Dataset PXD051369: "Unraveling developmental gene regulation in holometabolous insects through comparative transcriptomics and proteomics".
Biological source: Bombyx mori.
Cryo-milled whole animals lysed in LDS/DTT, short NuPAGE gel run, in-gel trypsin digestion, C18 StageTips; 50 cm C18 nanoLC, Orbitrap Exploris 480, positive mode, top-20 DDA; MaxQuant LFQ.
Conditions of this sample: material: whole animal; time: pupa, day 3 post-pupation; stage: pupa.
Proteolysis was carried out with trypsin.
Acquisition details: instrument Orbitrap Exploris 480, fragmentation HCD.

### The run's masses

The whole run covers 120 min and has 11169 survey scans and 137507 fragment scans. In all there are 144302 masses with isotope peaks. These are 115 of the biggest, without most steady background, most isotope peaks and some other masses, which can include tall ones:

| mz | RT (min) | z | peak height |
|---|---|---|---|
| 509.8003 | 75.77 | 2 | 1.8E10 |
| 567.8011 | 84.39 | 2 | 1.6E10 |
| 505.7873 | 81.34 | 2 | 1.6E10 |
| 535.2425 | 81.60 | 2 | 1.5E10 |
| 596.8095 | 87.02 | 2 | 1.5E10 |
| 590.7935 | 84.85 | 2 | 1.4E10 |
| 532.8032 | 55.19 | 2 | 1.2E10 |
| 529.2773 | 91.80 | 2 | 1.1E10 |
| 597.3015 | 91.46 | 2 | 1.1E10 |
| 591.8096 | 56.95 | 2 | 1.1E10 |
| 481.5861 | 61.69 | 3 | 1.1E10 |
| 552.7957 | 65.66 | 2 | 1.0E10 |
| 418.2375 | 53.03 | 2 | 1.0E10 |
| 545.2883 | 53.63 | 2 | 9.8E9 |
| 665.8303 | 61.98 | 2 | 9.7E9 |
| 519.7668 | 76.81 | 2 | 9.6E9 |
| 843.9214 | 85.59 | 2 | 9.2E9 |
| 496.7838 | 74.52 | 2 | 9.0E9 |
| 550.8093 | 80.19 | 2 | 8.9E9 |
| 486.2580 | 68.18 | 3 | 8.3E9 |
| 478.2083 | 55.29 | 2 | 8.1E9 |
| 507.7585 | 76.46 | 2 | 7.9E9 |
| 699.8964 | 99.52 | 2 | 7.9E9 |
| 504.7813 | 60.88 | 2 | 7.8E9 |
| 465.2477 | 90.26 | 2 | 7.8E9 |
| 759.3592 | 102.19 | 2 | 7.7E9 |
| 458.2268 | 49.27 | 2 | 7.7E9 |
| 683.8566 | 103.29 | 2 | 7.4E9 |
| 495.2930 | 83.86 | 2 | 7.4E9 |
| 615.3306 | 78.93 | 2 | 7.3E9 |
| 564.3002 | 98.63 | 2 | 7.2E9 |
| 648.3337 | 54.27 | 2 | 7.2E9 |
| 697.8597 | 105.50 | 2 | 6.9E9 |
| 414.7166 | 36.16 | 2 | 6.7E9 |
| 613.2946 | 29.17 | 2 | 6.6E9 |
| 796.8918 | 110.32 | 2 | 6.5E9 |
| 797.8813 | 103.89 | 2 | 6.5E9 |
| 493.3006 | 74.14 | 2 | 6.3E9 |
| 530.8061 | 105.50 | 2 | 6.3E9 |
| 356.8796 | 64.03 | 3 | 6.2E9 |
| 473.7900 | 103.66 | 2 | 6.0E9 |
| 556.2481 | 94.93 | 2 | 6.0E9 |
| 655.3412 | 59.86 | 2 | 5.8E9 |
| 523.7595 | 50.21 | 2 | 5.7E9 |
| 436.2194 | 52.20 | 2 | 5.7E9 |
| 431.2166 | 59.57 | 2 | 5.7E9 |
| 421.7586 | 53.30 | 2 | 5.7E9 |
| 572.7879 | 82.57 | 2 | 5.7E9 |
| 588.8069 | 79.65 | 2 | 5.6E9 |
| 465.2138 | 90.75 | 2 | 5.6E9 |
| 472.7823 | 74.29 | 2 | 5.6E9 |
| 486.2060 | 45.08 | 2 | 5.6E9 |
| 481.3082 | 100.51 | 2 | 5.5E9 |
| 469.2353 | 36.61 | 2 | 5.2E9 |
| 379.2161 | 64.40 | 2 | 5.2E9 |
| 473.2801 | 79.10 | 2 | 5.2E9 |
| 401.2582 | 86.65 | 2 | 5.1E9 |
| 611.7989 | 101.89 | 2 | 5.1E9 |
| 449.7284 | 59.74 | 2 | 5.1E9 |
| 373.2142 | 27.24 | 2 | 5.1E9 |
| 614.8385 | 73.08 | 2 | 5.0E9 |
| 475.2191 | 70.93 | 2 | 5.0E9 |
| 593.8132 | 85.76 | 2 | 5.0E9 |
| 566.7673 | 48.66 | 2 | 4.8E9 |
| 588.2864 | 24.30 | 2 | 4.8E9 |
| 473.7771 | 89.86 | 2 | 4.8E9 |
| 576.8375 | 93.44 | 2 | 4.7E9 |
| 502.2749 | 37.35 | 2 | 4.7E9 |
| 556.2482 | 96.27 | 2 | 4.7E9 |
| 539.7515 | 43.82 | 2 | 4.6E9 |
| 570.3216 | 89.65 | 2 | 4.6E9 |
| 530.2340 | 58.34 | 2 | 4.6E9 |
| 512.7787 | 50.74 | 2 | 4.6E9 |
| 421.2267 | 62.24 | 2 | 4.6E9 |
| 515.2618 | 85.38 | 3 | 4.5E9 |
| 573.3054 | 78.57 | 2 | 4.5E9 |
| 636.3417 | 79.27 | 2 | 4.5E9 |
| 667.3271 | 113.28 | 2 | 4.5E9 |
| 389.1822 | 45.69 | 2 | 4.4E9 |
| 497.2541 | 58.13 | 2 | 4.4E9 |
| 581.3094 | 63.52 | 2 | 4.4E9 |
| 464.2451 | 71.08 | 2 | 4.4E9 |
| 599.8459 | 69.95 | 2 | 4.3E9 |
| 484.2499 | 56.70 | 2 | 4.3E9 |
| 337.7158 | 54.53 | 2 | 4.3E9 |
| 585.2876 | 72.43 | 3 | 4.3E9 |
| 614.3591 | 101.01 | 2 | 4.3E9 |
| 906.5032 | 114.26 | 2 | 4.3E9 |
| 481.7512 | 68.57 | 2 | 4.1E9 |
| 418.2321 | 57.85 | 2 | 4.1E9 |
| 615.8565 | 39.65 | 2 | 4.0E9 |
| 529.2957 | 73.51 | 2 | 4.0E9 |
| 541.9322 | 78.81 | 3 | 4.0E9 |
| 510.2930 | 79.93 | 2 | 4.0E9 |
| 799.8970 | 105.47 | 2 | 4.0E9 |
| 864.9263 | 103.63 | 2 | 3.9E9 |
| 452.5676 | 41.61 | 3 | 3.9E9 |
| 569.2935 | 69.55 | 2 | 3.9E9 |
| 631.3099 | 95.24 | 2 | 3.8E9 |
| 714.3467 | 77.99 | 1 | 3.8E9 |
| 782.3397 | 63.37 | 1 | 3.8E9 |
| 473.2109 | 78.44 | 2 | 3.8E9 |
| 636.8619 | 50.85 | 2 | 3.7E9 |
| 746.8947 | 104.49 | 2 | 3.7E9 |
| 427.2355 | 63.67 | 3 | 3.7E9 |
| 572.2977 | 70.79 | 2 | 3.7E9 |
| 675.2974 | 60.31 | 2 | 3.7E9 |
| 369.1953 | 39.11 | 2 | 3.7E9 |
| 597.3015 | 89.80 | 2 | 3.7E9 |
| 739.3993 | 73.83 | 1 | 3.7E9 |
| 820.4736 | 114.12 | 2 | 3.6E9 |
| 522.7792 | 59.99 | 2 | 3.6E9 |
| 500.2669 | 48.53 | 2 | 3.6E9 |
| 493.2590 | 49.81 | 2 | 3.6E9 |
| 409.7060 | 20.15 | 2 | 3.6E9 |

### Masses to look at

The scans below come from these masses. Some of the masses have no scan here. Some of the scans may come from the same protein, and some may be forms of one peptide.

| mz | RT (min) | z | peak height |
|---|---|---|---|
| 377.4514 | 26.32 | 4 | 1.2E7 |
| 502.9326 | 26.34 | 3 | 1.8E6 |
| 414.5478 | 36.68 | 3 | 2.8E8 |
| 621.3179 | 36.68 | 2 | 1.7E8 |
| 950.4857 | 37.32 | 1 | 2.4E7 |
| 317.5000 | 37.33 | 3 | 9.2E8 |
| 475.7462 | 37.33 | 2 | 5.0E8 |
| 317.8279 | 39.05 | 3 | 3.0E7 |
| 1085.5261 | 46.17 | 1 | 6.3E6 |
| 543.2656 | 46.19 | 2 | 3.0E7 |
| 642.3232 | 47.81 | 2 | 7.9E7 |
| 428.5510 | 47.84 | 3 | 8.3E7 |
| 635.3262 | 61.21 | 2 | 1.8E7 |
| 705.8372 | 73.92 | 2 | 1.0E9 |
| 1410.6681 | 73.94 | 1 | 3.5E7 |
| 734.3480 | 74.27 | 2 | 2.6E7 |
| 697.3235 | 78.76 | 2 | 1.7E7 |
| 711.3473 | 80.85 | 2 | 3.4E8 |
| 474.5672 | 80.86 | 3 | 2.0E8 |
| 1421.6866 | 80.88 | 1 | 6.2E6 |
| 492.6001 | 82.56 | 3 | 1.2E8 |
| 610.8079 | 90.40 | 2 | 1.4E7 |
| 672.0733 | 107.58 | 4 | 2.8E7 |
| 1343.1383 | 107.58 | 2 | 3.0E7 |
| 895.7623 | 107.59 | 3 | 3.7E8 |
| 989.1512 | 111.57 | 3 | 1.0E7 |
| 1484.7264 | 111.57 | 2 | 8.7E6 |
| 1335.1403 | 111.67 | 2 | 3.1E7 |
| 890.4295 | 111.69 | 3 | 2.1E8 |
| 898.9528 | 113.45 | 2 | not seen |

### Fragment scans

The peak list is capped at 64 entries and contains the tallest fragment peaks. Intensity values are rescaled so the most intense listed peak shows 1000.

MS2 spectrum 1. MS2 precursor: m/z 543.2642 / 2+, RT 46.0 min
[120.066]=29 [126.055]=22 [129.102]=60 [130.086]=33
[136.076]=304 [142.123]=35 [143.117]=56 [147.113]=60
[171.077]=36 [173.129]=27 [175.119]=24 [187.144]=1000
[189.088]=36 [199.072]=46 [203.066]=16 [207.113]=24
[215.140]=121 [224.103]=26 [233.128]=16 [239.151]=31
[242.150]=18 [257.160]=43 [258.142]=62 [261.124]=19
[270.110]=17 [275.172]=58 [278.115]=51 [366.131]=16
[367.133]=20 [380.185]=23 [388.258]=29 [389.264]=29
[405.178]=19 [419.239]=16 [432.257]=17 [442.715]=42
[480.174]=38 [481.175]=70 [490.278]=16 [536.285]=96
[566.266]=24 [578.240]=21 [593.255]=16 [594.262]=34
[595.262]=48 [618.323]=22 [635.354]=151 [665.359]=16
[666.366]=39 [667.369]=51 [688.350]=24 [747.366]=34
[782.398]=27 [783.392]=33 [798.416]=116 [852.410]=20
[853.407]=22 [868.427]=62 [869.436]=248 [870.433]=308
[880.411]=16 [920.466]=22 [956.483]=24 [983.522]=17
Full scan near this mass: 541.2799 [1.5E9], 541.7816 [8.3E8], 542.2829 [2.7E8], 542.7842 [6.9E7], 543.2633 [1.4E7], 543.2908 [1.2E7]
Peaks accounted for:
120.066 y(1)
380.185 y(3)
536.285 y(4)
635.354 y(5)
798.416 y(6)
956.483 y(8)
618.323 y(5)-NH3
199.072 b(2)-H2O
270.110 b(3)-H2O
688.350 b(6)-H2O
189.088 a(2)
419.239 internal-YVR
490.278 internal-AYVR
136.076 Imm-Y
Shortlist:
1. ESAYVRPYT, probable, 90%
From: Phenoloxidase subunit 2 (Q27452)

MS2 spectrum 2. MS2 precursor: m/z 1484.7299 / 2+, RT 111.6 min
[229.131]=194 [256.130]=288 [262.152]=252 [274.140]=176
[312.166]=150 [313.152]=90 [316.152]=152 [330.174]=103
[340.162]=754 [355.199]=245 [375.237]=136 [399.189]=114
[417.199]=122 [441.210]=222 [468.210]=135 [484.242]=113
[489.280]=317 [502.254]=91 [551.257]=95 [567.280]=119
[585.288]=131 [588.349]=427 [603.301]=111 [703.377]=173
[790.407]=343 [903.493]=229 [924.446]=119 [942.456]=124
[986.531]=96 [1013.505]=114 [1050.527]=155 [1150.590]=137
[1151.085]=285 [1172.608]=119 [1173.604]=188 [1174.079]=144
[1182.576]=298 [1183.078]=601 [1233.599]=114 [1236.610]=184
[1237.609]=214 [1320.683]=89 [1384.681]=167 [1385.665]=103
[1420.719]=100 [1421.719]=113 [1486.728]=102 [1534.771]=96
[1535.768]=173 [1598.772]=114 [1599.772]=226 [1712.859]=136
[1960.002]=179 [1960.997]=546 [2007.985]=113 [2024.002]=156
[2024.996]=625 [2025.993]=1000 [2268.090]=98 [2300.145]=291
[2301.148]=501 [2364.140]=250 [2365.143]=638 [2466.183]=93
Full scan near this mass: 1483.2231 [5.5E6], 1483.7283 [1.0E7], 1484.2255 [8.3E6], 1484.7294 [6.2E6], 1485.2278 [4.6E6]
Peaks accounted for:
262.152 y(2)
375.237 y(3)
489.280 y(4)
588.349 y(5)
703.377 y(6)
790.407 y(7)
903.493 y(8)
1050.527 y(9)
1236.610 y(10)
1599.772 y(13)
1712.859 y(14)
2024.996 y(17)
2364.140 y(21)
1182.576 y(21)++
274.140 b(3)
502.254 b(5)
603.301 b(6)
942.456 b(10)
986.531 y(9)-CH4SO
1172.608 y(10)-CH4SO
1420.719 y(12)-CH4SO
1960.997 y(17)-CH4SO
2300.145 y(21)-CH4SO
256.130 b(3)-H2O
355.199 b(4)-H2O
484.242 b(5)-H2O
585.288 b(6)-H2O
924.446 b(10)-H2O
313.152 internal-PNT
316.152 internal-SVE
340.162 internal-QPN
417.199 internal-SVET
441.210 internal-QPNT
551.257 internal-PGGQPN
1173.604 y(10)-CH4SO 13C
1183.078 y(21)++ 13C
1237.609 y(10) 13C
1421.719 y(12)-CH4SO 13C
2025.993 y(17) 13C
2301.148 y(21)-CH4SO 13C
2365.143 y(21) 13C
Shortlist:
1. SVSVETPGGQPNTLN(+0.98)TFWM(+15.99)LSDVNLSR as its M+2 isotope, favoured, 75%
2. SVSVETPGGQPN(+0.98)TLNTFWM(+15.99)LSDVNLSR as its M+2 isotope, outside chance, 15%
From: Phenoloxidase subunit 2 (Q27452)

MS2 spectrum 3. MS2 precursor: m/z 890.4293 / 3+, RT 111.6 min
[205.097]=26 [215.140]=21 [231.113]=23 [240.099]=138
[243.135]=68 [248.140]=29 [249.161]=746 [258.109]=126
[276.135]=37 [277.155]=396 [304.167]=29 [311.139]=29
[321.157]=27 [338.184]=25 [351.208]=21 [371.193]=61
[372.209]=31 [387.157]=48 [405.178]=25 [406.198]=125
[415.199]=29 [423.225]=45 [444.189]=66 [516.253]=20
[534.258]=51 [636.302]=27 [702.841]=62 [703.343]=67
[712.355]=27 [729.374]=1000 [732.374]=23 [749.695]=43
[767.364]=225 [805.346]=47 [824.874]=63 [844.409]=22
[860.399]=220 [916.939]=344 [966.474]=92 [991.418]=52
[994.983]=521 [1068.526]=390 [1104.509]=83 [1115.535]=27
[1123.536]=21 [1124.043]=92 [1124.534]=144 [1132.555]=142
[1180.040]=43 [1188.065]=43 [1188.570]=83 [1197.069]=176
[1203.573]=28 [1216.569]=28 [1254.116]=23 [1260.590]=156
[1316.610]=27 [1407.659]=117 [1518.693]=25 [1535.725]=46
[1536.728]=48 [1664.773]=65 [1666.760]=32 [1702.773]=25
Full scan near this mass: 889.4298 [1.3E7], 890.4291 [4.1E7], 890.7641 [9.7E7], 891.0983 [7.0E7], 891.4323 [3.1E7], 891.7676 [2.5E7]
Peaks accounted for:
338.184 y(2)
729.374 y(5)
844.409 y(6)
702.841 y(11)++
767.364 y(12)++
824.874 y(13)++
860.399 y(14)++
916.939 y(15)++
966.474 y(16)++
994.983 y(17)++
1068.526 y(18)++
1132.555 y(19)++
1197.069 y(20)++
277.155 b(2)
406.198 b(3)
534.258 b(4)
321.157 y(2)-NH3
712.355 y(5)-NH3
1316.610 y(10)-NH3
1702.773 y(14)-NH3
1123.536 y(19)-H2O++
1124.043 y(19)-NH3++
1188.065 y(20)-H2O++
249.161 a(2)
205.097 internal-FG
215.140 internal-LE-CO
240.099 internal-EQ-H2O
243.135 internal-LE
248.140 internal-QF-CO
258.109 internal-EQ
276.135 internal-QF
304.167 internal-FGV
311.139 internal-FY
371.193 internal-LEQ
405.178 internal-EQF
703.343 y(11)++ 13C
1188.570 y(20)-H2O++ 13C
Shortlist:
1. YLEQFGVIADEATTMRDPFFYR, secure, 99%
From: Phenoloxidase subunit 2 (Q27452)

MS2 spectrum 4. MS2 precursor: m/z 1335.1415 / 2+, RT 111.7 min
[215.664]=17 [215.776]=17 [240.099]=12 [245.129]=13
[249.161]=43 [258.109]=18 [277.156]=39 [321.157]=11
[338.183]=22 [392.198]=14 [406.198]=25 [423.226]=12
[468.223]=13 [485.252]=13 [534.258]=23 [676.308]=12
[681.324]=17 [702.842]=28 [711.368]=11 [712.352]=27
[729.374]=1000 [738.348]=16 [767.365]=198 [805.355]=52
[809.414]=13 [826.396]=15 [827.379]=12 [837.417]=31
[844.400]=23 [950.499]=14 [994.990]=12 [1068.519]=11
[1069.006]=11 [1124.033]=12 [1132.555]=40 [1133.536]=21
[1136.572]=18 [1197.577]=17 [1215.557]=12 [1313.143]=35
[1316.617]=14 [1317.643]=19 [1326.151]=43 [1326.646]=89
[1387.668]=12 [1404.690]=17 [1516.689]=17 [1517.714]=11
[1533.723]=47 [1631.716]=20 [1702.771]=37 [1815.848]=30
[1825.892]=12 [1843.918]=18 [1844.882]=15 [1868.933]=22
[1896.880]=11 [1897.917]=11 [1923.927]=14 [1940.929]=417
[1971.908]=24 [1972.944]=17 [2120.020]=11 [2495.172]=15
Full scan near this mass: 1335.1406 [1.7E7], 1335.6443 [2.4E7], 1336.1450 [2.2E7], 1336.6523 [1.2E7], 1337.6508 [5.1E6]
Same neutral mass as scan 3, at another charge and at about the same time. The peaks in common include scan 3's y(2), y(5), y(6), y(11)++, y(12)++, y(17)++, y(18)++ and y(19)++.
Peaks accounted for:
338.183 y(2)
485.252 y(3)
729.374 y(5)
844.400 y(6)
1404.690 y(11)
702.842 y(11)++
1533.723 y(12)
767.365 y(12)++
994.990 y(17)++
1068.519 y(18)++
1132.555 y(19)++
277.156 b(2)
406.198 b(3)
534.258 b(4)
681.324 b(5)
738.348 b(6)
837.417 b(7)
950.499 b(8)
1136.572 b(10)
1825.892 b(16)
1940.929 b(17)
2495.172 b(21)
321.157 y(2)-NH3
468.223 y(3)-NH3
712.352 y(5)-NH3
826.396 y(6)-H2O
827.379 y(6)-NH3
1215.557 y(9)-NH3
1316.617 y(10)-NH3
1516.689 y(12)-NH3
1631.716 y(13)-NH3
1702.771 y(14)-NH3
1815.848 y(15)-NH3
1124.033 y(19)-NH3++
249.161 a(2)
1326.151 prec-H2O++
240.099 internal-EQ-H2O
245.129 internal-PF
258.109 internal-EQ
392.198 internal-PFF
1326.646 prec-H2O++ 13C
Shortlist:
1. YLEQFGVIADEATTMRDPFFYR, secure, 99%
From: Phenoloxidase subunit 2 (Q27452)

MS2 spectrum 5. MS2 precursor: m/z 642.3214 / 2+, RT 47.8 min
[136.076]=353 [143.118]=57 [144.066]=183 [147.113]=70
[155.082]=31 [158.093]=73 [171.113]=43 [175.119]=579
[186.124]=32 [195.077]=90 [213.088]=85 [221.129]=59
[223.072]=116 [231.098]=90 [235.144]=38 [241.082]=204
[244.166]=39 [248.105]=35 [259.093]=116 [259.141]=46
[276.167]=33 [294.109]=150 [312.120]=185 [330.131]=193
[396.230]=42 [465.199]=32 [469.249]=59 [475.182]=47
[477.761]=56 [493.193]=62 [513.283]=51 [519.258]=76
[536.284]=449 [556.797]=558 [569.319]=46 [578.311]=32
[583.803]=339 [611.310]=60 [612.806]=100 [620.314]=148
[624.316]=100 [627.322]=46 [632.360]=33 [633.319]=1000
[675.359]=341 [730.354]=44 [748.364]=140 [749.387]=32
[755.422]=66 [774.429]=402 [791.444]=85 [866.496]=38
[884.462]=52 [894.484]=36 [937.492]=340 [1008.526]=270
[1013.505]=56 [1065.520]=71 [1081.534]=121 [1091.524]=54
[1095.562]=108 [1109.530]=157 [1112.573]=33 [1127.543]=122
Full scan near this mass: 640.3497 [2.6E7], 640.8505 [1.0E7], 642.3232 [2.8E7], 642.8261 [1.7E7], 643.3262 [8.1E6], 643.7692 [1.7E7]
Peaks accounted for:
175.119 y(1)
276.167 y(2)
536.284 y(4)
396.230 y(6)++
477.761 y(7)++
513.283 y(8)++
556.797 y(9)++
259.093 b(2)
330.131 b(3)
493.193 b(4)
748.364 b(6)
1109.530 b(9)
158.093 y(1)-NH3
259.141 y(2)-NH3
519.258 y(4)-NH3
675.359 y(5)-NH3
774.429 y(6)-NH3
937.492 y(7)-NH3
469.249 y(7)-NH3++
1008.526 y(8)-NH3
1095.562 y(9)-NH3
241.082 b(2)-H2O
312.120 b(3)-H2O
475.182 b(4)-H2O
730.354 b(6)-H2O
1091.524 b(9)-H2O
144.066 a(1)
231.098 a(2)
465.199 a(4)
1081.534 a(9)
633.319 prec-H2O++
136.076 Imm-Y
Shortlist:
1. (+42.01)-ESAYVRPYTR, probable, 85%
From: Phenoloxidase subunit 2 (Q27452)

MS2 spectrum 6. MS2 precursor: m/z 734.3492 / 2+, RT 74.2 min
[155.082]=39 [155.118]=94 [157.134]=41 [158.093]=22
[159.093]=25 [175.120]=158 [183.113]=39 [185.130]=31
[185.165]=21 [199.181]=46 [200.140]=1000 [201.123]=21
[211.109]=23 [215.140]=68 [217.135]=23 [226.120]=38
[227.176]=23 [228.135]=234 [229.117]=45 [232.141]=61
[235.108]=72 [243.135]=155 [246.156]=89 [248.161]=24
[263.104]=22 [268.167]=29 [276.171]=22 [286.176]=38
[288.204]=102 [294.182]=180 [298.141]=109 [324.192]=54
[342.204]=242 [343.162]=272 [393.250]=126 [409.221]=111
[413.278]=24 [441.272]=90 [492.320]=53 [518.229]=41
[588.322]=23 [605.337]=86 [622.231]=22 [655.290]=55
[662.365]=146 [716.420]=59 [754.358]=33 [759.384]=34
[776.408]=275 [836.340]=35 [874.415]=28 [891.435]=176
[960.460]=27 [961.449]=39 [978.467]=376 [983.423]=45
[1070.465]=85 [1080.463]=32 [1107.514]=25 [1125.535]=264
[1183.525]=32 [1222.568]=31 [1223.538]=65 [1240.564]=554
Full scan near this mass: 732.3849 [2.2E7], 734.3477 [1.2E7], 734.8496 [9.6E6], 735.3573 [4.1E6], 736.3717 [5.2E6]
Peaks accounted for:
175.120 y(1)
246.156 y(2)
409.221 y(3)
605.337 y(5)
662.365 y(6)
776.408 y(7)
891.435 y(8)
978.467 y(9)
1125.535 y(10)
1240.564 y(11)
228.135 b(2)
343.162 b(3)
158.093 y(1)-NH3
588.322 y(5)-NH3
759.384 y(7)-NH3
874.415 y(8)-NH3
960.460 y(9)-H2O
961.449 y(9)-NH3
1223.538 y(11)-NH3
200.140 a(2)
155.082 internal-GP
235.108 internal-FS
263.104 internal-DF
Shortlist:
1. (+57.02)-GLDFSDNGPVYAR, favoured, 65%
From: Phenoloxidase subunit 2 (Q27452), if the peptide is right

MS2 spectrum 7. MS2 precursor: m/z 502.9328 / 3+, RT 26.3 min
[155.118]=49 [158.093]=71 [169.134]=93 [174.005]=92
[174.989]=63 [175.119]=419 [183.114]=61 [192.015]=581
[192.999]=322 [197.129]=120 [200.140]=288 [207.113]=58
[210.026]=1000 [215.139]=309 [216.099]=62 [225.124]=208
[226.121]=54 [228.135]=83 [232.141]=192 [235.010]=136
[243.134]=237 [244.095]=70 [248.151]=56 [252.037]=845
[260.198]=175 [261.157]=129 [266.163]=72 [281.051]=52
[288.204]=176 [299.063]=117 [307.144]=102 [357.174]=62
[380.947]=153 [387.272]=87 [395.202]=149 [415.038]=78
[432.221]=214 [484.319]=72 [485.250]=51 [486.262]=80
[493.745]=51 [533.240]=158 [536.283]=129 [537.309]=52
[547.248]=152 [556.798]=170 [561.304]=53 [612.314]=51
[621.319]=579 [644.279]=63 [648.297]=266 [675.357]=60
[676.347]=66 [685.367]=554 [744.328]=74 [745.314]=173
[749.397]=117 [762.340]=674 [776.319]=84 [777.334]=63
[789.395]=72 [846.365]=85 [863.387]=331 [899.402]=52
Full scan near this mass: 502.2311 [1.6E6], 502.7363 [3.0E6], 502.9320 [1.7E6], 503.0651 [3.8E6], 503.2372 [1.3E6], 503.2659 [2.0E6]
Relative to scan 5, this peptide measures about 223.15 Da heavier. The peaks in common include that scan's y(1), y(4) and y(9)++.
Peaks accounted for:
175.119 y(1)
536.283 y(4)
556.798 y(9)++
621.319 y(10)++
685.367 y(11)++
266.163 b(2)
395.202 b(3)
486.262 b(8)++
158.093 y(1)-NH3
675.357 y(5)-NH3
612.314 y(10)-H2O++
248.151 b(2)-H2O
Shortlist:
1. HKESAYVRPYTR, probable, 90%
From: Phenoloxidase subunit 2 (Q27452)

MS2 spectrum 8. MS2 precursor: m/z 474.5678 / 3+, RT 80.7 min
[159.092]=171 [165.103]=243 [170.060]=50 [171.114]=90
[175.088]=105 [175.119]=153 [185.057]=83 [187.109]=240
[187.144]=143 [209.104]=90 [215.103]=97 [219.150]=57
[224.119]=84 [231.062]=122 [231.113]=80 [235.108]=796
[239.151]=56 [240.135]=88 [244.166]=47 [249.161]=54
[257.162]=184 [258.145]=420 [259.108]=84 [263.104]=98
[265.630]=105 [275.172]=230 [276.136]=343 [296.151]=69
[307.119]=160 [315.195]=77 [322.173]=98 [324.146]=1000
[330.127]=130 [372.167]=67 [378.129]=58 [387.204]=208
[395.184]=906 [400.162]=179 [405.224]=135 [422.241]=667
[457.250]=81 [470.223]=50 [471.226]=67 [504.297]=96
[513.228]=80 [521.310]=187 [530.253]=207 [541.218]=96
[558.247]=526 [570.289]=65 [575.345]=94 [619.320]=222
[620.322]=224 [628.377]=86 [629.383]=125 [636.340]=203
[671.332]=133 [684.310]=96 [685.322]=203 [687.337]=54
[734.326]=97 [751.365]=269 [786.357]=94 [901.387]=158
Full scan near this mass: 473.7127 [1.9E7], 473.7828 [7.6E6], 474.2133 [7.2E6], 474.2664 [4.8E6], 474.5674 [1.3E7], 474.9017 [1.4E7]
Peaks accounted for:
275.172 y(2)
422.241 y(3)
521.310 y(4)
636.340 y(5)
751.365 y(6)
324.146 b(2)
395.184 b(3)
558.247 b(4)
671.332 b(5)
786.357 b(6)
901.387 b(7)
257.162 y(2)-H2O
258.145 y(2)-NH3
296.151 a(2)
530.253 a(4)
187.109 internal-DV-CO
209.104 internal-HA
215.103 internal-DV
231.062 internal-DD
235.108 internal-AY
276.136 internal-FQ
372.167 internal-HAY
159.092 Imm-W
Shortlist:
1. WHAYIDDVFQK, secure, 99%
From: Phenoloxidase subunit 2 (Q27452)

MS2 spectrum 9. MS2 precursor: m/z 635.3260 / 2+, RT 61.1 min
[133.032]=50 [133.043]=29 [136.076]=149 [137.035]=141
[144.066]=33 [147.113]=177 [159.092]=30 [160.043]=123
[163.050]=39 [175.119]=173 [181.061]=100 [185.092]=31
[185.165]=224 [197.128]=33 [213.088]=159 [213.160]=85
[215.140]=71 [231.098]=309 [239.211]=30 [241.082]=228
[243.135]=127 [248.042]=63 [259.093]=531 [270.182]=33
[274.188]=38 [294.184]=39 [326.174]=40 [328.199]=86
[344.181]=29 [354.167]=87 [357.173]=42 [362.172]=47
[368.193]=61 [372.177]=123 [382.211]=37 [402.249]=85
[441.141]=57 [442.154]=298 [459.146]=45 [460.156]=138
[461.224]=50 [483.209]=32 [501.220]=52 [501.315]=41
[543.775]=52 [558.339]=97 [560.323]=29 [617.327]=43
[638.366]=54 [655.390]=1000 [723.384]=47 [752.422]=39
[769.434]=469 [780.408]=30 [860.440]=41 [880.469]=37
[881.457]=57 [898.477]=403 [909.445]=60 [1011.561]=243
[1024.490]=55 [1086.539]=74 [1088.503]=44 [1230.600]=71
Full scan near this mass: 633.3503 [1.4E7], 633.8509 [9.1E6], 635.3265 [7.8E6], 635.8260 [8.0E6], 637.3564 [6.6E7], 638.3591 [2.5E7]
Peaks accounted for:
175.119 y(1)
274.188 y(2)
402.249 y(3)
501.315 y(4)
558.339 y(5)
655.390 y(6)
328.199 y(6)++
769.434 y(7)
898.477 y(8)
1011.561 y(9)
259.093 b(2)
372.177 b(3)
501.220 b(4)
638.366 y(6)-NH3
880.469 y(8)-H2O
881.457 y(8)-NH3
241.082 b(2)-H2O
354.167 b(3)-H2O
483.209 b(4)-H2O
231.098 a(2)
344.181 a(3)
215.140 internal-EL-CO
243.135 internal-EL
368.193 internal-NPGV
382.211 internal-PGVQ
Shortlist:
1. (+42.01)-SELENPGVQVR, favoured, 80%
From: Phenoloxidase subunit 2 (Q27452), if the peptide is right

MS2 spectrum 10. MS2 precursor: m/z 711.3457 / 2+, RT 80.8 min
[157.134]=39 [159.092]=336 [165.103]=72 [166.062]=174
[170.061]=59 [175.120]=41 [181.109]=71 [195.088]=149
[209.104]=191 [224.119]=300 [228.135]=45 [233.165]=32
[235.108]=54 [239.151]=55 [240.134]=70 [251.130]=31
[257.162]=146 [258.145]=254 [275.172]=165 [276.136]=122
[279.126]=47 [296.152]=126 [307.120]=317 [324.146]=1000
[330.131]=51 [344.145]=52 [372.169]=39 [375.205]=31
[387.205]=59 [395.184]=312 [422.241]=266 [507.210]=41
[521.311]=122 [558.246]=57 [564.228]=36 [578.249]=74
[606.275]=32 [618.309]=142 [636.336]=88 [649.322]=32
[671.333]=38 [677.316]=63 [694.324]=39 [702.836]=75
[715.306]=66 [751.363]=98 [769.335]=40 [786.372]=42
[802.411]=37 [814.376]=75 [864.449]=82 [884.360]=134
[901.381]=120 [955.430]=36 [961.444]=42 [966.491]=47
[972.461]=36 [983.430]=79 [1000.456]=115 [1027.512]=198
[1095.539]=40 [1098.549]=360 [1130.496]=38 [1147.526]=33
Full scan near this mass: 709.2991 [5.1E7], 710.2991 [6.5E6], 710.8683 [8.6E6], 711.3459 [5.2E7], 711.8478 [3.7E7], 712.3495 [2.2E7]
The same neutral mass as scan 8, in a different charge state and at about the same time. The peaks in common include scan 8's b(4), b(5), b(7), y(2), y(3), y(4), y(5) and y(6).
Peaks accounted for:
275.172 y(2)
422.241 y(3)
521.311 y(4)
636.336 y(5)
751.363 y(6)
864.449 y(7)
1027.512 y(8)
1098.549 y(9)
618.309 y(10)++
324.146 b(2)
395.184 b(3)
558.246 b(4)
671.333 b(5)
901.381 b(7)
1000.456 b(8)
1147.526 b(9)
257.162 y(2)-H2O
258.145 y(2)-NH3
296.152 a(2)
972.461 a(8)
702.836 prec-NH3++
181.109 internal-HA-CO
209.104 internal-HA
235.108 internal-AY
276.136 internal-FQ
330.131 internal-DDV
344.145 internal-IDD
372.169 internal-HAY
375.205 internal-VFQ
507.210 internal-YIDD
159.092 Imm-W
Shortlist:
1. WHAYIDDVFQK, secure, 99%
From: Phenoloxidase subunit 2 (Q27452)

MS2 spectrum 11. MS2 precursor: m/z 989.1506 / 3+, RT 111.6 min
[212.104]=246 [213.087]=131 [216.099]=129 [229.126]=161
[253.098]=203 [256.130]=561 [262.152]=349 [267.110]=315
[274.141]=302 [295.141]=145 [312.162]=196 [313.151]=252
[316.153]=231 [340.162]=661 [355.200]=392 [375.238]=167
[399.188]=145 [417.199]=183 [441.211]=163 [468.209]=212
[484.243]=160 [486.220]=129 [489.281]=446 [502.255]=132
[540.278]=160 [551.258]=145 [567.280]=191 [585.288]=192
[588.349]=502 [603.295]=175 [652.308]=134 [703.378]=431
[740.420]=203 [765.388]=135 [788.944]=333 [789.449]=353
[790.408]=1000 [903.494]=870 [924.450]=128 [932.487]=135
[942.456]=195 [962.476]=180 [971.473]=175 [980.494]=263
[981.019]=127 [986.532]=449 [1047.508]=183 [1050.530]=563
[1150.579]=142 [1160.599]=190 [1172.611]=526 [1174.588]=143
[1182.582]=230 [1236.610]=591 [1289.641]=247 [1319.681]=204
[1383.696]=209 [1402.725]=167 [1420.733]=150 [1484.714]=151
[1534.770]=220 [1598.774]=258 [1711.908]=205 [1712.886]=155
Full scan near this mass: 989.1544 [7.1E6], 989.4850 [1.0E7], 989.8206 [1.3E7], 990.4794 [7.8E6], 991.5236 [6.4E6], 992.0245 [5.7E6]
Peaks accounted for:
262.152 y(2)
375.238 y(3)
489.281 y(4)
588.349 y(5)
703.378 y(6)
790.408 y(7)
903.494 y(8)
1050.530 y(9)
1236.610 y(10)
1598.774 y(13)
274.141 b(3)
502.255 b(5)
603.295 b(6)
942.456 b(10)
986.532 y(9)-CH4SO
1172.611 y(10)-CH4SO
1319.681 y(11)-CH4SO
1420.733 y(12)-CH4SO
1534.770 y(13)-CH4SO
256.130 b(3)-H2O
355.200 b(4)-H2O
484.243 b(5)-H2O
585.288 b(6)-H2O
924.450 b(10)-H2O
212.104 internal-PN
216.099 internal-NT
295.141 internal-PNT-H2O
313.151 internal-PNT
316.153 internal-SVE
340.162 internal-QPN
417.199 internal-SVET
441.211 internal-QPNT
540.278 internal-PNTLN
551.258 internal-PGGQPN
Shortlist:
1. SVSVETPGGQPNTLNTFWM(+15.99)LSDVNLSR, favoured, 75%
From: Phenoloxidase subunit 2 (Q27452), if the peptide is right

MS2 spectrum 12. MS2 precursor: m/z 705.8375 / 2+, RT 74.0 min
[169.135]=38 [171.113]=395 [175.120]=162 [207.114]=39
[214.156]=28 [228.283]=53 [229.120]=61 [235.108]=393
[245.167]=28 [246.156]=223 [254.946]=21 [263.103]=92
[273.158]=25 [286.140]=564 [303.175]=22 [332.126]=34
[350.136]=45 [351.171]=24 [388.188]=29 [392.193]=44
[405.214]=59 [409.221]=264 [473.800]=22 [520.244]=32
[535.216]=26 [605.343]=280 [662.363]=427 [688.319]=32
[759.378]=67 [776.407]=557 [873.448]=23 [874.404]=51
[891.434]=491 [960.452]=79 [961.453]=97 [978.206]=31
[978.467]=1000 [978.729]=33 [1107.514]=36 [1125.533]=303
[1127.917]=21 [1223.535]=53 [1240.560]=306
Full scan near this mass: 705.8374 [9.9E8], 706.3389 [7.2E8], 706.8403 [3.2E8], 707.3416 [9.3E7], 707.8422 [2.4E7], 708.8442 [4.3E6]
Peaks accounted for:
175.120 y(1)
246.156 y(2)
409.221 y(3)
605.343 y(5)
662.363 y(6)
776.407 y(7)
891.434 y(8)
978.467 y(9)
1125.533 y(10)
1240.560 y(11)
171.113 b(2)
286.140 b(3)
520.244 b(5)
392.193 y(3)-NH3
759.378 y(7)-NH3
874.404 y(8)-NH3
960.452 y(9)-H2O
1107.514 y(10)-H2O
1223.535 y(11)-NH3
207.114 internal-FS-CO
229.120 internal-LD
235.108 internal-FS
263.103 internal-DF
332.126 internal-DFS-H2O
350.136 internal-DFS
Shortlist:
1. GLDFSDNGPVYAR, secure, 99%
From: Phenoloxidase subunit 2 (Q27452)

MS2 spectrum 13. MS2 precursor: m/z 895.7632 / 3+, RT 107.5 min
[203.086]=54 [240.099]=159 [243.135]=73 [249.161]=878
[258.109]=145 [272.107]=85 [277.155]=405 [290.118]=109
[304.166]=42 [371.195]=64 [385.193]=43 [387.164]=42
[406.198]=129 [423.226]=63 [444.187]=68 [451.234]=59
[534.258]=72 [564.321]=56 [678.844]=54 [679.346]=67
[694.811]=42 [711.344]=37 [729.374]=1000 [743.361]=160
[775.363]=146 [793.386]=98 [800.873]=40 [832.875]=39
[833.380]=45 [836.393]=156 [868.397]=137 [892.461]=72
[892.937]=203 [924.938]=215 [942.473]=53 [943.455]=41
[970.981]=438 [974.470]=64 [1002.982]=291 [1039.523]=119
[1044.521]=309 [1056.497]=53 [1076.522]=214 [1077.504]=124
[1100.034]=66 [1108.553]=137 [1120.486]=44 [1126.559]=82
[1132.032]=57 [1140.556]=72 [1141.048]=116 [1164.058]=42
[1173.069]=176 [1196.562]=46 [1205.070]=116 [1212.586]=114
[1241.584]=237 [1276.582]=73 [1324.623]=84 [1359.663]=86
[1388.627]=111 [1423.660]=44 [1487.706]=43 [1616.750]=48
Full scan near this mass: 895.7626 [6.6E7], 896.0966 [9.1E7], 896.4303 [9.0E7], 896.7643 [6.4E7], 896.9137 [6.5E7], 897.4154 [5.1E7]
Relative to scan 4, this peptide measures about 16.00 Da heavier. Recurring here: scan 4's b(2), b(3), b(4) and y(5). Moved by the same mass, divided by the ion's charge: scan 4's y(12)++ to 775.363, y(17)++ to 1002.982, y(18)++ to 1076.522, y(19)++ to 1140.556.
Peaks accounted for:
729.374 y(5)
775.363 y(12)++
832.875 y(13)++
868.397 y(14)++
924.938 y(15)++
974.470 y(16)++
1002.982 y(17)++
1076.522 y(18)++
1140.556 y(19)++
1205.070 y(20)++
277.155 b(2)
406.198 b(3)
534.258 b(4)
743.361 y(12)-CH4SO++
800.873 y(13)-CH4SO++
836.393 y(14)-CH4SO++
892.937 y(15)-CH4SO++
942.473 y(16)-CH4SO++
970.981 y(17)-CH4SO++
1044.521 y(18)-CH4SO++
1108.553 y(19)-CH4SO++
1132.032 y(19)-NH3++
1173.069 y(20)-CH4SO++
1196.562 y(20)-NH3++
249.161 a(2)
240.099 internal-EQ-H2O
243.135 internal-LE
258.109 internal-EQ
304.166 internal-FGV
371.195 internal-LEQ
833.380 y(13)++ 13C
1141.048 y(19)++ 13C
Shortlist:
1. YLEQFGVIADEATTM(+15.99)RDPFFYR, probable, 90%
From: Phenoloxidase subunit 2 (Q27452)
Probable co-eluting peptide: AMSIM(+15.99)NSFVNDIFER (2+), giving b(2) 203.086, b(3) 290.118, y(3) 451.234, y(5) 679.346, y(6) 793.386, y(7) 892.461, y(8) 1039.523, y(9) 1126.559

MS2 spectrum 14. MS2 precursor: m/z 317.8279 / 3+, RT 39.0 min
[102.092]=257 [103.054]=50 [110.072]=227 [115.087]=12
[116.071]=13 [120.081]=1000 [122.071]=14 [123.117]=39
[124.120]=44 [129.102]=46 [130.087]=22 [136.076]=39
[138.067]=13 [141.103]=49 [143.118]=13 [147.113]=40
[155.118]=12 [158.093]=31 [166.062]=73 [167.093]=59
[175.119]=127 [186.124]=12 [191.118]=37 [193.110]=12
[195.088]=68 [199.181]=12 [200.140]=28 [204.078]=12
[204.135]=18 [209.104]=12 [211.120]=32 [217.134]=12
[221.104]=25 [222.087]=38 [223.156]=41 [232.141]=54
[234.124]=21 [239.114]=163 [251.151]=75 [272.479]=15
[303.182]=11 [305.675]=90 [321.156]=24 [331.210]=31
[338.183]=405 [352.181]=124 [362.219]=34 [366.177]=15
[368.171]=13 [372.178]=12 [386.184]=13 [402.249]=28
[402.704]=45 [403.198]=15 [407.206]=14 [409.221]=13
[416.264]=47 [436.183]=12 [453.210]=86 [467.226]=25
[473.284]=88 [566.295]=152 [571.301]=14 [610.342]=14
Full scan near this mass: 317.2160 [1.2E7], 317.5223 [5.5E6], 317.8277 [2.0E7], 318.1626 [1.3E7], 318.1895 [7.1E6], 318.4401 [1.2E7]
Peaks accounted for:
175.119 y(1)
338.183 y(2)
453.210 y(3)
566.295 y(4)
352.181 y(5)++
402.704 y(6)++
386.184 b(3)
158.093 y(1)-NH3
321.156 y(2)-NH3
436.183 y(3)-NH3
368.171 b(3)-H2O
211.120 internal-TH-CO
221.104 internal-TH-H2O
223.156 internal-HL-CO
239.114 internal-TH
251.151 internal-HL
366.177 internal-HLN(+0.98)
467.226 internal-THLN(+0.98)
110.072 Imm-H
120.081 Imm-F
136.076 Imm-Y
Shortlist:
1. FTHLN(+0.98)YR, secure, 99%
From: Phenoloxidase subunit 2 (Q27452)

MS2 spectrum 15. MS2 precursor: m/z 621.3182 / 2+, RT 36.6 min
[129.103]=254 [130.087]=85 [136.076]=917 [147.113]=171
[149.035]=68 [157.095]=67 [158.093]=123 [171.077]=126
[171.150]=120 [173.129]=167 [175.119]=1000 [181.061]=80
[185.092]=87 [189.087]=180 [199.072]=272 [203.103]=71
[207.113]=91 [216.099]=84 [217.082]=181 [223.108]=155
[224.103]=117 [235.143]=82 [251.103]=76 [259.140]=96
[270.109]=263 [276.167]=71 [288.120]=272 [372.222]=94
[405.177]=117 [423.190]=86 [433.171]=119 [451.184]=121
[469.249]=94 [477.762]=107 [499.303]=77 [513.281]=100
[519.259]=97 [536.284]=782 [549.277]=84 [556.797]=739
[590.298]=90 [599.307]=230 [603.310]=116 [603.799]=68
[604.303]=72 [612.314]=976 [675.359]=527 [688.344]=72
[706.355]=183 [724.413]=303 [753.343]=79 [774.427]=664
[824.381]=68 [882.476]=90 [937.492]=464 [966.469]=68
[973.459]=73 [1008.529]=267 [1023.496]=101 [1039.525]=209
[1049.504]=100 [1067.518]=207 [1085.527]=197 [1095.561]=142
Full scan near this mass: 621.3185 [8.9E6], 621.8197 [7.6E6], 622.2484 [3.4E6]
Relative to scan 5, the neutral mass is about 42.01 Da lighter. Shared peaks include that scan's y(1), y(2), y(4), y(7)++, y(8)++ and y(9)++. Moved by the same mass: scan 5's b(2) to 217.082, b(3) to 288.120, b(4) to 451.184, b(6) to 706.355, b(9) to 1067.518.
Peaks accounted for:
175.119 y(1)
276.167 y(2)
536.284 y(4)
477.762 y(7)++
513.281 y(8)++
556.797 y(9)++
217.082 b(2)
288.120 b(3)
451.184 b(4)
706.355 b(6)
966.469 b(8)
1067.518 b(9)
158.093 y(1)-NH3
259.140 y(2)-NH3
519.259 y(4)-NH3
675.359 y(5)-NH3
774.427 y(6)-NH3
937.492 y(7)-NH3
469.249 y(7)-NH3++
1008.529 y(8)-NH3
1095.561 y(9)-NH3
199.072 b(2)-H2O
270.109 b(3)-H2O
433.171 b(4)-H2O
688.344 b(6)-H2O
1049.504 b(9)-H2O
189.087 a(2)
423.190 a(4)
1039.525 a(9)
612.314 prec-H2O++
136.076 Imm-Y
Shortlist:
1. ESAYVRPYTR, secure, 99%
From: Phenoloxidase subunit 2 (Q27452)

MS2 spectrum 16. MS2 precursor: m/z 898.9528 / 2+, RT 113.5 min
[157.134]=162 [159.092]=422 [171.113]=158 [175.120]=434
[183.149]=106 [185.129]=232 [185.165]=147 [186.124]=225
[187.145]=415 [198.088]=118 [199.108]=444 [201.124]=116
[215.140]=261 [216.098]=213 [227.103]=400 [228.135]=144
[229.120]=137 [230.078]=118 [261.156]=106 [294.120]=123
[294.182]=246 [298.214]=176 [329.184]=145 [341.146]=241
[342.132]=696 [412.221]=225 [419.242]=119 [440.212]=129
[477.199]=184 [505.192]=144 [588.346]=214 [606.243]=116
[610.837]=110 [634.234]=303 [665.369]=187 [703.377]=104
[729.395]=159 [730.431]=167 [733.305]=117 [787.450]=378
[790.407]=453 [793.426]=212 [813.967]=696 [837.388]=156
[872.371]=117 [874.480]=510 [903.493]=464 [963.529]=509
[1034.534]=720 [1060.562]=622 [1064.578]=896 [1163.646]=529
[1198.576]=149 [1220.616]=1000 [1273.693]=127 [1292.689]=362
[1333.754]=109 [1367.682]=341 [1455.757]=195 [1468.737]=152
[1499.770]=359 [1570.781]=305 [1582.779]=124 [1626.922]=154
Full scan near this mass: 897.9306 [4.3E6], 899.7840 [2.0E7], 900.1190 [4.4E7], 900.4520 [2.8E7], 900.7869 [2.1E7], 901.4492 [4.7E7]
Peaks accounted for:
175.120 y(1)
588.346 y(5)
703.377 y(6)
790.407 y(7)
903.493 y(8)
1034.534 y(9)
1220.616 y(10)
1367.682 y(11)
1468.737 y(12)
1582.779 y(13)
215.140 b(2)
329.184 b(3)
412.221 b(4)-H2O
187.145 a(2)
159.092 Imm-W
Shortlist:
1. TLNTFWMLSDVNLSR, secure, 99%
From: Phenoloxidase subunit 2 (Q27452)

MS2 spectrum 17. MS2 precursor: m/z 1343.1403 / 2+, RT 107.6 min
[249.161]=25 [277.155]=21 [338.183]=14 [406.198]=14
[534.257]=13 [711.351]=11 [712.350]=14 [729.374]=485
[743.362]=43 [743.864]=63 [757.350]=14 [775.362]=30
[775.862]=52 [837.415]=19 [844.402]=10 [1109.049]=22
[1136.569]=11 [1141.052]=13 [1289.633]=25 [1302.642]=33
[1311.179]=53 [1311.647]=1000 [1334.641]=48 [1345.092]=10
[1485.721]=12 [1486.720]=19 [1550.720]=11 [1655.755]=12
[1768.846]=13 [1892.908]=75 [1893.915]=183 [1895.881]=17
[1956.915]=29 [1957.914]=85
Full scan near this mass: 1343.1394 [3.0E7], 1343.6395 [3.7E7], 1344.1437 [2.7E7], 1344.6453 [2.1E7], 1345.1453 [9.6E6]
The same neutral mass as scan 13, at another charge and at about the same time. The peaks in common include that scan's b(2), b(3), b(4), y(5) and y(12)++.
Peaks accounted for:
338.183 y(2)
729.374 y(5)
844.402 y(6)
775.362 y(12)++
277.155 b(2)
406.198 b(3)
534.257 b(4)
837.415 b(7)
1136.569 b(10)
1956.915 b(17)
712.350 y(5)-NH3
1485.721 y(12)-CH4SO
743.362 y(12)-CH4SO++
1892.908 b(17)-CH4SO
249.161 a(2)
743.864 y(12)-CH4SO++ 13C
775.862 y(12)++ 13C
1486.720 y(12)-CH4SO 13C
Shortlist:
1. YLEQFGVIADEATTM(+15.99)RDPFFYR, probable, 90%
From: Phenoloxidase subunit 2 (Q27452)

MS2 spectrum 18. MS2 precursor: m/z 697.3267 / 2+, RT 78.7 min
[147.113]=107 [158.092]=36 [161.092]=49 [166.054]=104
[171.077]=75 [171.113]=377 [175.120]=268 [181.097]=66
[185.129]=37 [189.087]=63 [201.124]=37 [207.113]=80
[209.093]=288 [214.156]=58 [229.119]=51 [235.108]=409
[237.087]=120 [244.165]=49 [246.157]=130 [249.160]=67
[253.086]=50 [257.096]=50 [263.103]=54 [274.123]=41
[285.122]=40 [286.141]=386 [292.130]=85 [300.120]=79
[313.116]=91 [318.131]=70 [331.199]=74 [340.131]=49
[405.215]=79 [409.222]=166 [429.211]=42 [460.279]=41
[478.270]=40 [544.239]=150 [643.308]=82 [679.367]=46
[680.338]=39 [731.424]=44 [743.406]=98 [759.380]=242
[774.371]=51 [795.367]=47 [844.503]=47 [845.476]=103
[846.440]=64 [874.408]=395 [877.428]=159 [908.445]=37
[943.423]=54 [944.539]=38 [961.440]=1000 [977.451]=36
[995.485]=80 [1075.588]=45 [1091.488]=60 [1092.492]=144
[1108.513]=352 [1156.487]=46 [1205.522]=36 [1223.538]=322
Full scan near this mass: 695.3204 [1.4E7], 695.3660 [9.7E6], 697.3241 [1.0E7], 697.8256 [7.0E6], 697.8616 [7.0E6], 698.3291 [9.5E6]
Against scan 12, this peptide measures about 17.02 Da lighter. The peaks in common include that scan's b(2), b(3), y(1), y(2) and y(3). Moved by the same mass: that scan's y(7) to 759.380, y(8) to 874.408, y(9) to 961.440, y(10) to 1108.513, y(11) to 1223.538.
Peaks accounted for:
175.120 y(1)
246.157 y(2)
409.222 y(3)
759.380 y(7)
874.408 y(8)
961.440 y(9)
1108.513 y(10)
1223.538 y(11)
171.113 b(2)
286.141 b(3)
158.092 y(1)-NH3
943.423 y(9)-H2O
1091.488 y(10)-NH3
1205.522 y(11)-H2O
201.124 internal-LD-CO
207.113 internal-FS-CO
229.119 internal-LD
235.108 internal-FS
263.103 internal-DF
Shortlist:
1. GLDFSDN(-17.03)GPVYAR, favoured, 70%
From: Phenoloxidase subunit 2 (Q27452), if the peptide is right

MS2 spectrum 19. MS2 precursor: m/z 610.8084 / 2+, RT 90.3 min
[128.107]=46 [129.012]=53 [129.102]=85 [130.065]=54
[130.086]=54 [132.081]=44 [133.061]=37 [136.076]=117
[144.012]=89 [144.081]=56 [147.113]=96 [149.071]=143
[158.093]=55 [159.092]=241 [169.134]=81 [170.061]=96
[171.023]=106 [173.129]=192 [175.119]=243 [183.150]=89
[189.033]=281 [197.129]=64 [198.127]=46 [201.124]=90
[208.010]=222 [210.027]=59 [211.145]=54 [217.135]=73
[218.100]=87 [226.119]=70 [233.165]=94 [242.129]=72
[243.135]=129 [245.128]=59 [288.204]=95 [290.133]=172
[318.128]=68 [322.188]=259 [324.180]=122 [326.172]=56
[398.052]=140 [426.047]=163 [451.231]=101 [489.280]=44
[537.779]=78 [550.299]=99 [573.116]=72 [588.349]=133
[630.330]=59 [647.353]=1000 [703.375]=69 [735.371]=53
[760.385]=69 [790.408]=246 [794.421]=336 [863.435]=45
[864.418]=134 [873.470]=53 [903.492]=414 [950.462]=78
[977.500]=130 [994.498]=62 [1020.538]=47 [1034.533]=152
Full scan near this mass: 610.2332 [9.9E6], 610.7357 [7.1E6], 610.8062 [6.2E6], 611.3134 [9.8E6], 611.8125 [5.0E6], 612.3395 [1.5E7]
Against scan 16, this peptide measures about 576.29 Da lighter. The peaks in common include scan 16's y(1), y(5), y(6), y(7), y(8) and y(9).
Peaks accounted for:
175.119 y(1)
489.280 y(4)
588.349 y(5)
703.375 y(6)
790.408 y(7)
903.492 y(8)
1034.533 y(9)
318.128 b(2)
158.093 y(1)-NH3
245.128 y(2)-NH3
290.133 a(2)
159.092 Imm-W
Shortlist:
1. WMLSDVNLSR, secure, 99%
From: Phenoloxidase subunit 2 (Q27452)

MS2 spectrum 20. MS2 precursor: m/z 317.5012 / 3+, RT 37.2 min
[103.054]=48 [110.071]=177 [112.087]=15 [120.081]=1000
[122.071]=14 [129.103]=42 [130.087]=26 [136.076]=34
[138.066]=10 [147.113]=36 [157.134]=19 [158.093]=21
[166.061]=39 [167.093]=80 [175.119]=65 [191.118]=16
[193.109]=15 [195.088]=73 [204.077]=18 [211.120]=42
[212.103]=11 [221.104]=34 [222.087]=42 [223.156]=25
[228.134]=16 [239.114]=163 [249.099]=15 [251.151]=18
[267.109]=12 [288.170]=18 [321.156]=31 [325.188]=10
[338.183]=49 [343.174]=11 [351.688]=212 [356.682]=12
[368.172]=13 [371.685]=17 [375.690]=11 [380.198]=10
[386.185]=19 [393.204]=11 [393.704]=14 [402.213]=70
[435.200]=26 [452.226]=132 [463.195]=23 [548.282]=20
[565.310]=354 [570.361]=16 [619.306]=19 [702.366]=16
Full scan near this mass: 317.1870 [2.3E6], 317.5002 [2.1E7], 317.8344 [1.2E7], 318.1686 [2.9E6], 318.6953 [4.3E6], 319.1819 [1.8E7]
Against scan 14, the neutral mass is about 0.98 Da lighter. Recurring here: scan 14's b(3), y(1) and y(2). Moved by the same mass, divided by the ion's charge: that scan's y(3) to 452.226, y(4) to 565.310, y(5)++ to 351.688, y(6)++ to 402.213.
Peaks accounted for:
175.119 y(1)
338.183 y(2)
452.226 y(3)
565.310 y(4)
702.366 y(5)
351.688 y(5)++
402.213 y(6)++
386.185 b(3)
158.093 y(1)-NH3
321.156 y(2)-NH3
435.200 y(3)-NH3
548.282 y(4)-NH3
343.174 y(5)-NH3++
393.204 y(6)-H2O++
368.172 b(3)-H2O
211.120 internal-TH-CO
221.104 internal-TH-H2O
223.156 internal-HL-CO
228.134 internal-LN
239.114 internal-TH
251.151 internal-HL
110.071 Imm-H
112.087 Imm-R-NH3
120.081 Imm-F
136.076 Imm-Y
Shortlist:
1. FTHLNYR, secure, 99%
From: Phenoloxidase subunit 2 (Q27452)

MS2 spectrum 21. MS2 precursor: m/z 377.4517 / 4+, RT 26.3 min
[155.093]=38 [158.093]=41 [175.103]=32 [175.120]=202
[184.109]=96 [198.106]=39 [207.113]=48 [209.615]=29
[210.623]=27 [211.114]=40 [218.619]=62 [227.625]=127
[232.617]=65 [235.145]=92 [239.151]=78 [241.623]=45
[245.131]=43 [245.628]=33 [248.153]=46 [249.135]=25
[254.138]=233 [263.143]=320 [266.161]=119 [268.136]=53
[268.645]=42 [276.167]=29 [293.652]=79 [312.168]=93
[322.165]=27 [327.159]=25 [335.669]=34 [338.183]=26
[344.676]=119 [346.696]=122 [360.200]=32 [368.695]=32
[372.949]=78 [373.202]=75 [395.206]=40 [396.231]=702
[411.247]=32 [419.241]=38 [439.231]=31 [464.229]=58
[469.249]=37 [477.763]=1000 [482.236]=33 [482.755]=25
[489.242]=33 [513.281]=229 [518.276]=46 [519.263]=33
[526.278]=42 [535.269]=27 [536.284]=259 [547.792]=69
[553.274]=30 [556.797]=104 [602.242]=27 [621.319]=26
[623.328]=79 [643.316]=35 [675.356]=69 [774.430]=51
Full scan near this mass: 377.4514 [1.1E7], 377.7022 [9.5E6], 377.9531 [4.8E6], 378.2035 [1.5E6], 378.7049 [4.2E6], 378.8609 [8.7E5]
The same neutral mass as scan 7, at another charge and at about the same time. Shared peaks include scan 7's b(2), b(3), y(1), y(4), y(9)++ and y(10)++.
Peaks accounted for:
175.120 y(1)
276.167 y(2)
439.231 y(3)
536.284 y(4)
268.645 y(4)++
346.696 y(5)++
396.231 y(6)++
477.763 y(7)++
513.281 y(8)++
556.797 y(9)++
621.319 y(10)++
266.161 b(2)
395.206 b(3)
198.106 b(3)++
482.236 b(4)
241.623 b(4)++
553.274 b(5)
158.093 y(1)-NH3
211.114 y(3)-H2O++
518.276 y(4)-H2O
675.356 y(5)-NH3
338.183 y(5)-NH3++
774.430 y(6)-NH3
469.249 y(7)-NH3++
547.792 y(9)-H2O++
248.153 b(2)-H2O
249.135 b(2)-NH3
464.229 b(4)-H2O
232.617 b(4)-H2O++
535.269 b(5)-H2O
268.136 b(5)-H2O++
372.949 prec-H2O++++
419.241 internal-YVR
373.202 prec-H2O++++ 13C
Shortlist:
1. HKESAYVRPYTR, secure, 99%
From: Phenoloxidase subunit 2 (Q27452)

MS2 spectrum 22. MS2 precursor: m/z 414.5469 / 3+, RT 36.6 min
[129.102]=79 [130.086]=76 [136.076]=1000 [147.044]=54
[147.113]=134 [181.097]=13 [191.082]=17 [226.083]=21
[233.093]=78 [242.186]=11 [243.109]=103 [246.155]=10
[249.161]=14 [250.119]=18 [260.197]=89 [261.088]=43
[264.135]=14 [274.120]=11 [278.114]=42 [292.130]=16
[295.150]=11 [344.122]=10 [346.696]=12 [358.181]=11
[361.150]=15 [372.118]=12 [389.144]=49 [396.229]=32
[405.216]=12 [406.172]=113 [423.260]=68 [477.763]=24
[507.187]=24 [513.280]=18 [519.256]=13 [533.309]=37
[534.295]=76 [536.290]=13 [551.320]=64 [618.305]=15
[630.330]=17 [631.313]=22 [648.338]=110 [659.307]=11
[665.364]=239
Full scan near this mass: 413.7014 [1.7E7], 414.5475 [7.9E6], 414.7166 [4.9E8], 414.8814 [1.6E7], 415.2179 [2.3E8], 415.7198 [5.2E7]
Same neutral mass as scan 15, at another charge and at about the same time. Shared peaks include that scan's y(4), y(7)++ and y(8)++.
Peaks accounted for:
536.290 y(4)
346.696 y(5)++
396.229 y(6)++
477.763 y(7)++
513.280 y(8)++
519.256 y(4)-NH3
136.076 Imm-Y
Shortlist:
1. ESAYVRPYTR, secure, 98%
From: Phenoloxidase subunit 2 (Q27452)

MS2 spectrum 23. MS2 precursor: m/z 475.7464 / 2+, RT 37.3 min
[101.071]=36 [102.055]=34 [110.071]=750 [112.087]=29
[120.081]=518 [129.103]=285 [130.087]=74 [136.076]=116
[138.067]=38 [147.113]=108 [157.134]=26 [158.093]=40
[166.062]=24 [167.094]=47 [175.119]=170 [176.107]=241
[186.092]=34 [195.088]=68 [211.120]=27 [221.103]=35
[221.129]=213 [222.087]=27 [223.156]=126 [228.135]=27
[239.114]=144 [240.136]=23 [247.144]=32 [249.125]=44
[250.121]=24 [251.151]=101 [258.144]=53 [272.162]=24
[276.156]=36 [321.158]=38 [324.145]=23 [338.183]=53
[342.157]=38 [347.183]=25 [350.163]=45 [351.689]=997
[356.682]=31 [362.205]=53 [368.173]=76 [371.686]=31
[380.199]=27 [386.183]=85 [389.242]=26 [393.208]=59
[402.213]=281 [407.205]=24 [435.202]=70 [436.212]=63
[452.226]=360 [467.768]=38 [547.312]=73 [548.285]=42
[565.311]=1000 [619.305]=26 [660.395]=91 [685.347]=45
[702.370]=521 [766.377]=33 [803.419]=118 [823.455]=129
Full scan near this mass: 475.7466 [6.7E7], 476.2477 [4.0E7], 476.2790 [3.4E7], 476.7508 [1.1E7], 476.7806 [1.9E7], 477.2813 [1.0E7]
Same neutral mass as scan 20, in a different charge state and at about the same time. Shared peaks include scan 20's b(3), y(1), y(2), y(3), y(4), y(5), y(5)++ and y(6)++.
Peaks accounted for:
175.119 y(1)
338.183 y(2)
452.226 y(3)
565.311 y(4)
702.370 y(5)
351.689 y(5)++
803.419 y(6)
402.213 y(6)++
249.125 b(2)
386.183 b(3)
158.093 y(1)-NH3
321.158 y(2)-NH3
435.202 y(3)-NH3
548.285 y(4)-NH3
685.347 y(5)-NH3
393.208 y(6)-H2O++
368.173 b(3)-H2O
221.129 a(2)
211.120 internal-TH-CO
221.103 internal-TH-H2O
223.156 internal-HL-CO
228.135 internal-LN
239.114 internal-TH
251.151 internal-HL
110.071 Imm-H
112.087 Imm-R-NH3
120.081 Imm-F
136.076 Imm-Y
Shortlist:
1. FTHLNYR, secure, 99%
From: Phenoloxidase subunit 2 (Q27452)
Probable co-eluting peptide: KYISALEK (2+), giving y(1) 147.113, y(2) 276.156, y(3) 389.242, y(5) 547.312, y(6) 660.395, y(7) 823.455

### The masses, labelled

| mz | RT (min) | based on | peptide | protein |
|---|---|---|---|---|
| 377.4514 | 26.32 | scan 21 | HKESAYVRPYTR | Phenoloxidase subunit 2 (Q27452) |
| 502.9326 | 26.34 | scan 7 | HKESAYVRPYTR | Phenoloxidase subunit 2 (Q27452) |
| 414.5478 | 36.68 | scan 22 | ESAYVRPYTR | Phenoloxidase subunit 2 (Q27452) |
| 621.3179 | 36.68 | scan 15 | ESAYVRPYTR | Phenoloxidase subunit 2 (Q27452) |
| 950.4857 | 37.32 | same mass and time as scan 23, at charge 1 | FTHLNYR | Phenoloxidase subunit 2 (Q27452) |
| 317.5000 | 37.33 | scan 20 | FTHLNYR | Phenoloxidase subunit 2 (Q27452) |
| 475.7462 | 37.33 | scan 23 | FTHLNYR | Phenoloxidase subunit 2 (Q27452) |
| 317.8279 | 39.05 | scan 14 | FTHLN(+0.98)YR | Phenoloxidase subunit 2 (Q27452) |
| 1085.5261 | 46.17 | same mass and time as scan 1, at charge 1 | ESAYVRPYT | Phenoloxidase subunit 2 (Q27452) |
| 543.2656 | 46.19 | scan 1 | ESAYVRPYT | Phenoloxidase subunit 2 (Q27452) |
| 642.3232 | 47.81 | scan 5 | (+42.01)-ESAYVRPYTR | Phenoloxidase subunit 2 (Q27452) |
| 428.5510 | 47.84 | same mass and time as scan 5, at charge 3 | (+42.01)-ESAYVRPYTR | Phenoloxidase subunit 2 (Q27452) |
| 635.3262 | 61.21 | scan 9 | (+42.01)-SELENPGVQVR (uncertain) | Phenoloxidase subunit 2 (Q27452), if the peptide is right |
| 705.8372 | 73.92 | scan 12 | GLDFSDNGPVYAR | Phenoloxidase subunit 2 (Q27452) |
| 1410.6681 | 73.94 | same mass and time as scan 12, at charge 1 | GLDFSDNGPVYAR | Phenoloxidase subunit 2 (Q27452) |
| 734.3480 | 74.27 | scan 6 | (+57.02)-GLDFSDNGPVYAR (uncertain) | Phenoloxidase subunit 2 (Q27452), if the peptide is right |
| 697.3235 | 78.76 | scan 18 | GLDFSDN(-17.03)GPVYAR (uncertain) | Phenoloxidase subunit 2 (Q27452), if the peptide is right |
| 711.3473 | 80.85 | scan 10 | WHAYIDDVFQK | Phenoloxidase subunit 2 (Q27452) |
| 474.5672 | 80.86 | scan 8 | WHAYIDDVFQK | Phenoloxidase subunit 2 (Q27452) |
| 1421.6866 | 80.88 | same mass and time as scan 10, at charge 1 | WHAYIDDVFQK | Phenoloxidase subunit 2 (Q27452) |
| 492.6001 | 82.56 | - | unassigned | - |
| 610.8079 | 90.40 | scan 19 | WMLSDVNLSR | Phenoloxidase subunit 2 (Q27452) |
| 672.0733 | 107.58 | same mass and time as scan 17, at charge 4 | YLEQFGVIADEATTM(+15.99)RDPFFYR | Phenoloxidase subunit 2 (Q27452) |
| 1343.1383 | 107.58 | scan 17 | YLEQFGVIADEATTM(+15.99)RDPFFYR | Phenoloxidase subunit 2 (Q27452) |
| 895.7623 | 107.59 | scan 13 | YLEQFGVIADEATTM(+15.99)RDPFFYR | Phenoloxidase subunit 2 (Q27452) |
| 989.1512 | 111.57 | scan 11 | SVSVETPGGQPNTLNTFWM(+15.99)LSDVNLSR (uncertain) | Phenoloxidase subunit 2 (Q27452), if the peptide is right |
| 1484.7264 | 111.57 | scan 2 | SVSVETPGGQPNTLN(+0.98)TFWM(+15.99)LSDVNLSR as its M+2 isotope (uncertain) | Phenoloxidase subunit 2 (Q27452) |
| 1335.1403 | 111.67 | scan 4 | YLEQFGVIADEATTMRDPFFYR | Phenoloxidase subunit 2 (Q27452) |
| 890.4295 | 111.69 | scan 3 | YLEQFGVIADEATTMRDPFFYR | Phenoloxidase subunit 2 (Q27452) |
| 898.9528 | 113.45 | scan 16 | TLNTFWMLSDVNLSR | Phenoloxidase subunit 2 (Q27452) |

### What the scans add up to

- Scans 1, 2, 3, 4, 5, 7, 8, 10, 12, 13, 14, 15, 16, 17, 19, 20, 21, 22 and 23: 10 peptides of Phenoloxidase subunit 2 (Q27452). These scans cover residues 383-427 and 439-485 of its 693 residues. Scans 6, 9, 11 and 18 may belong here too.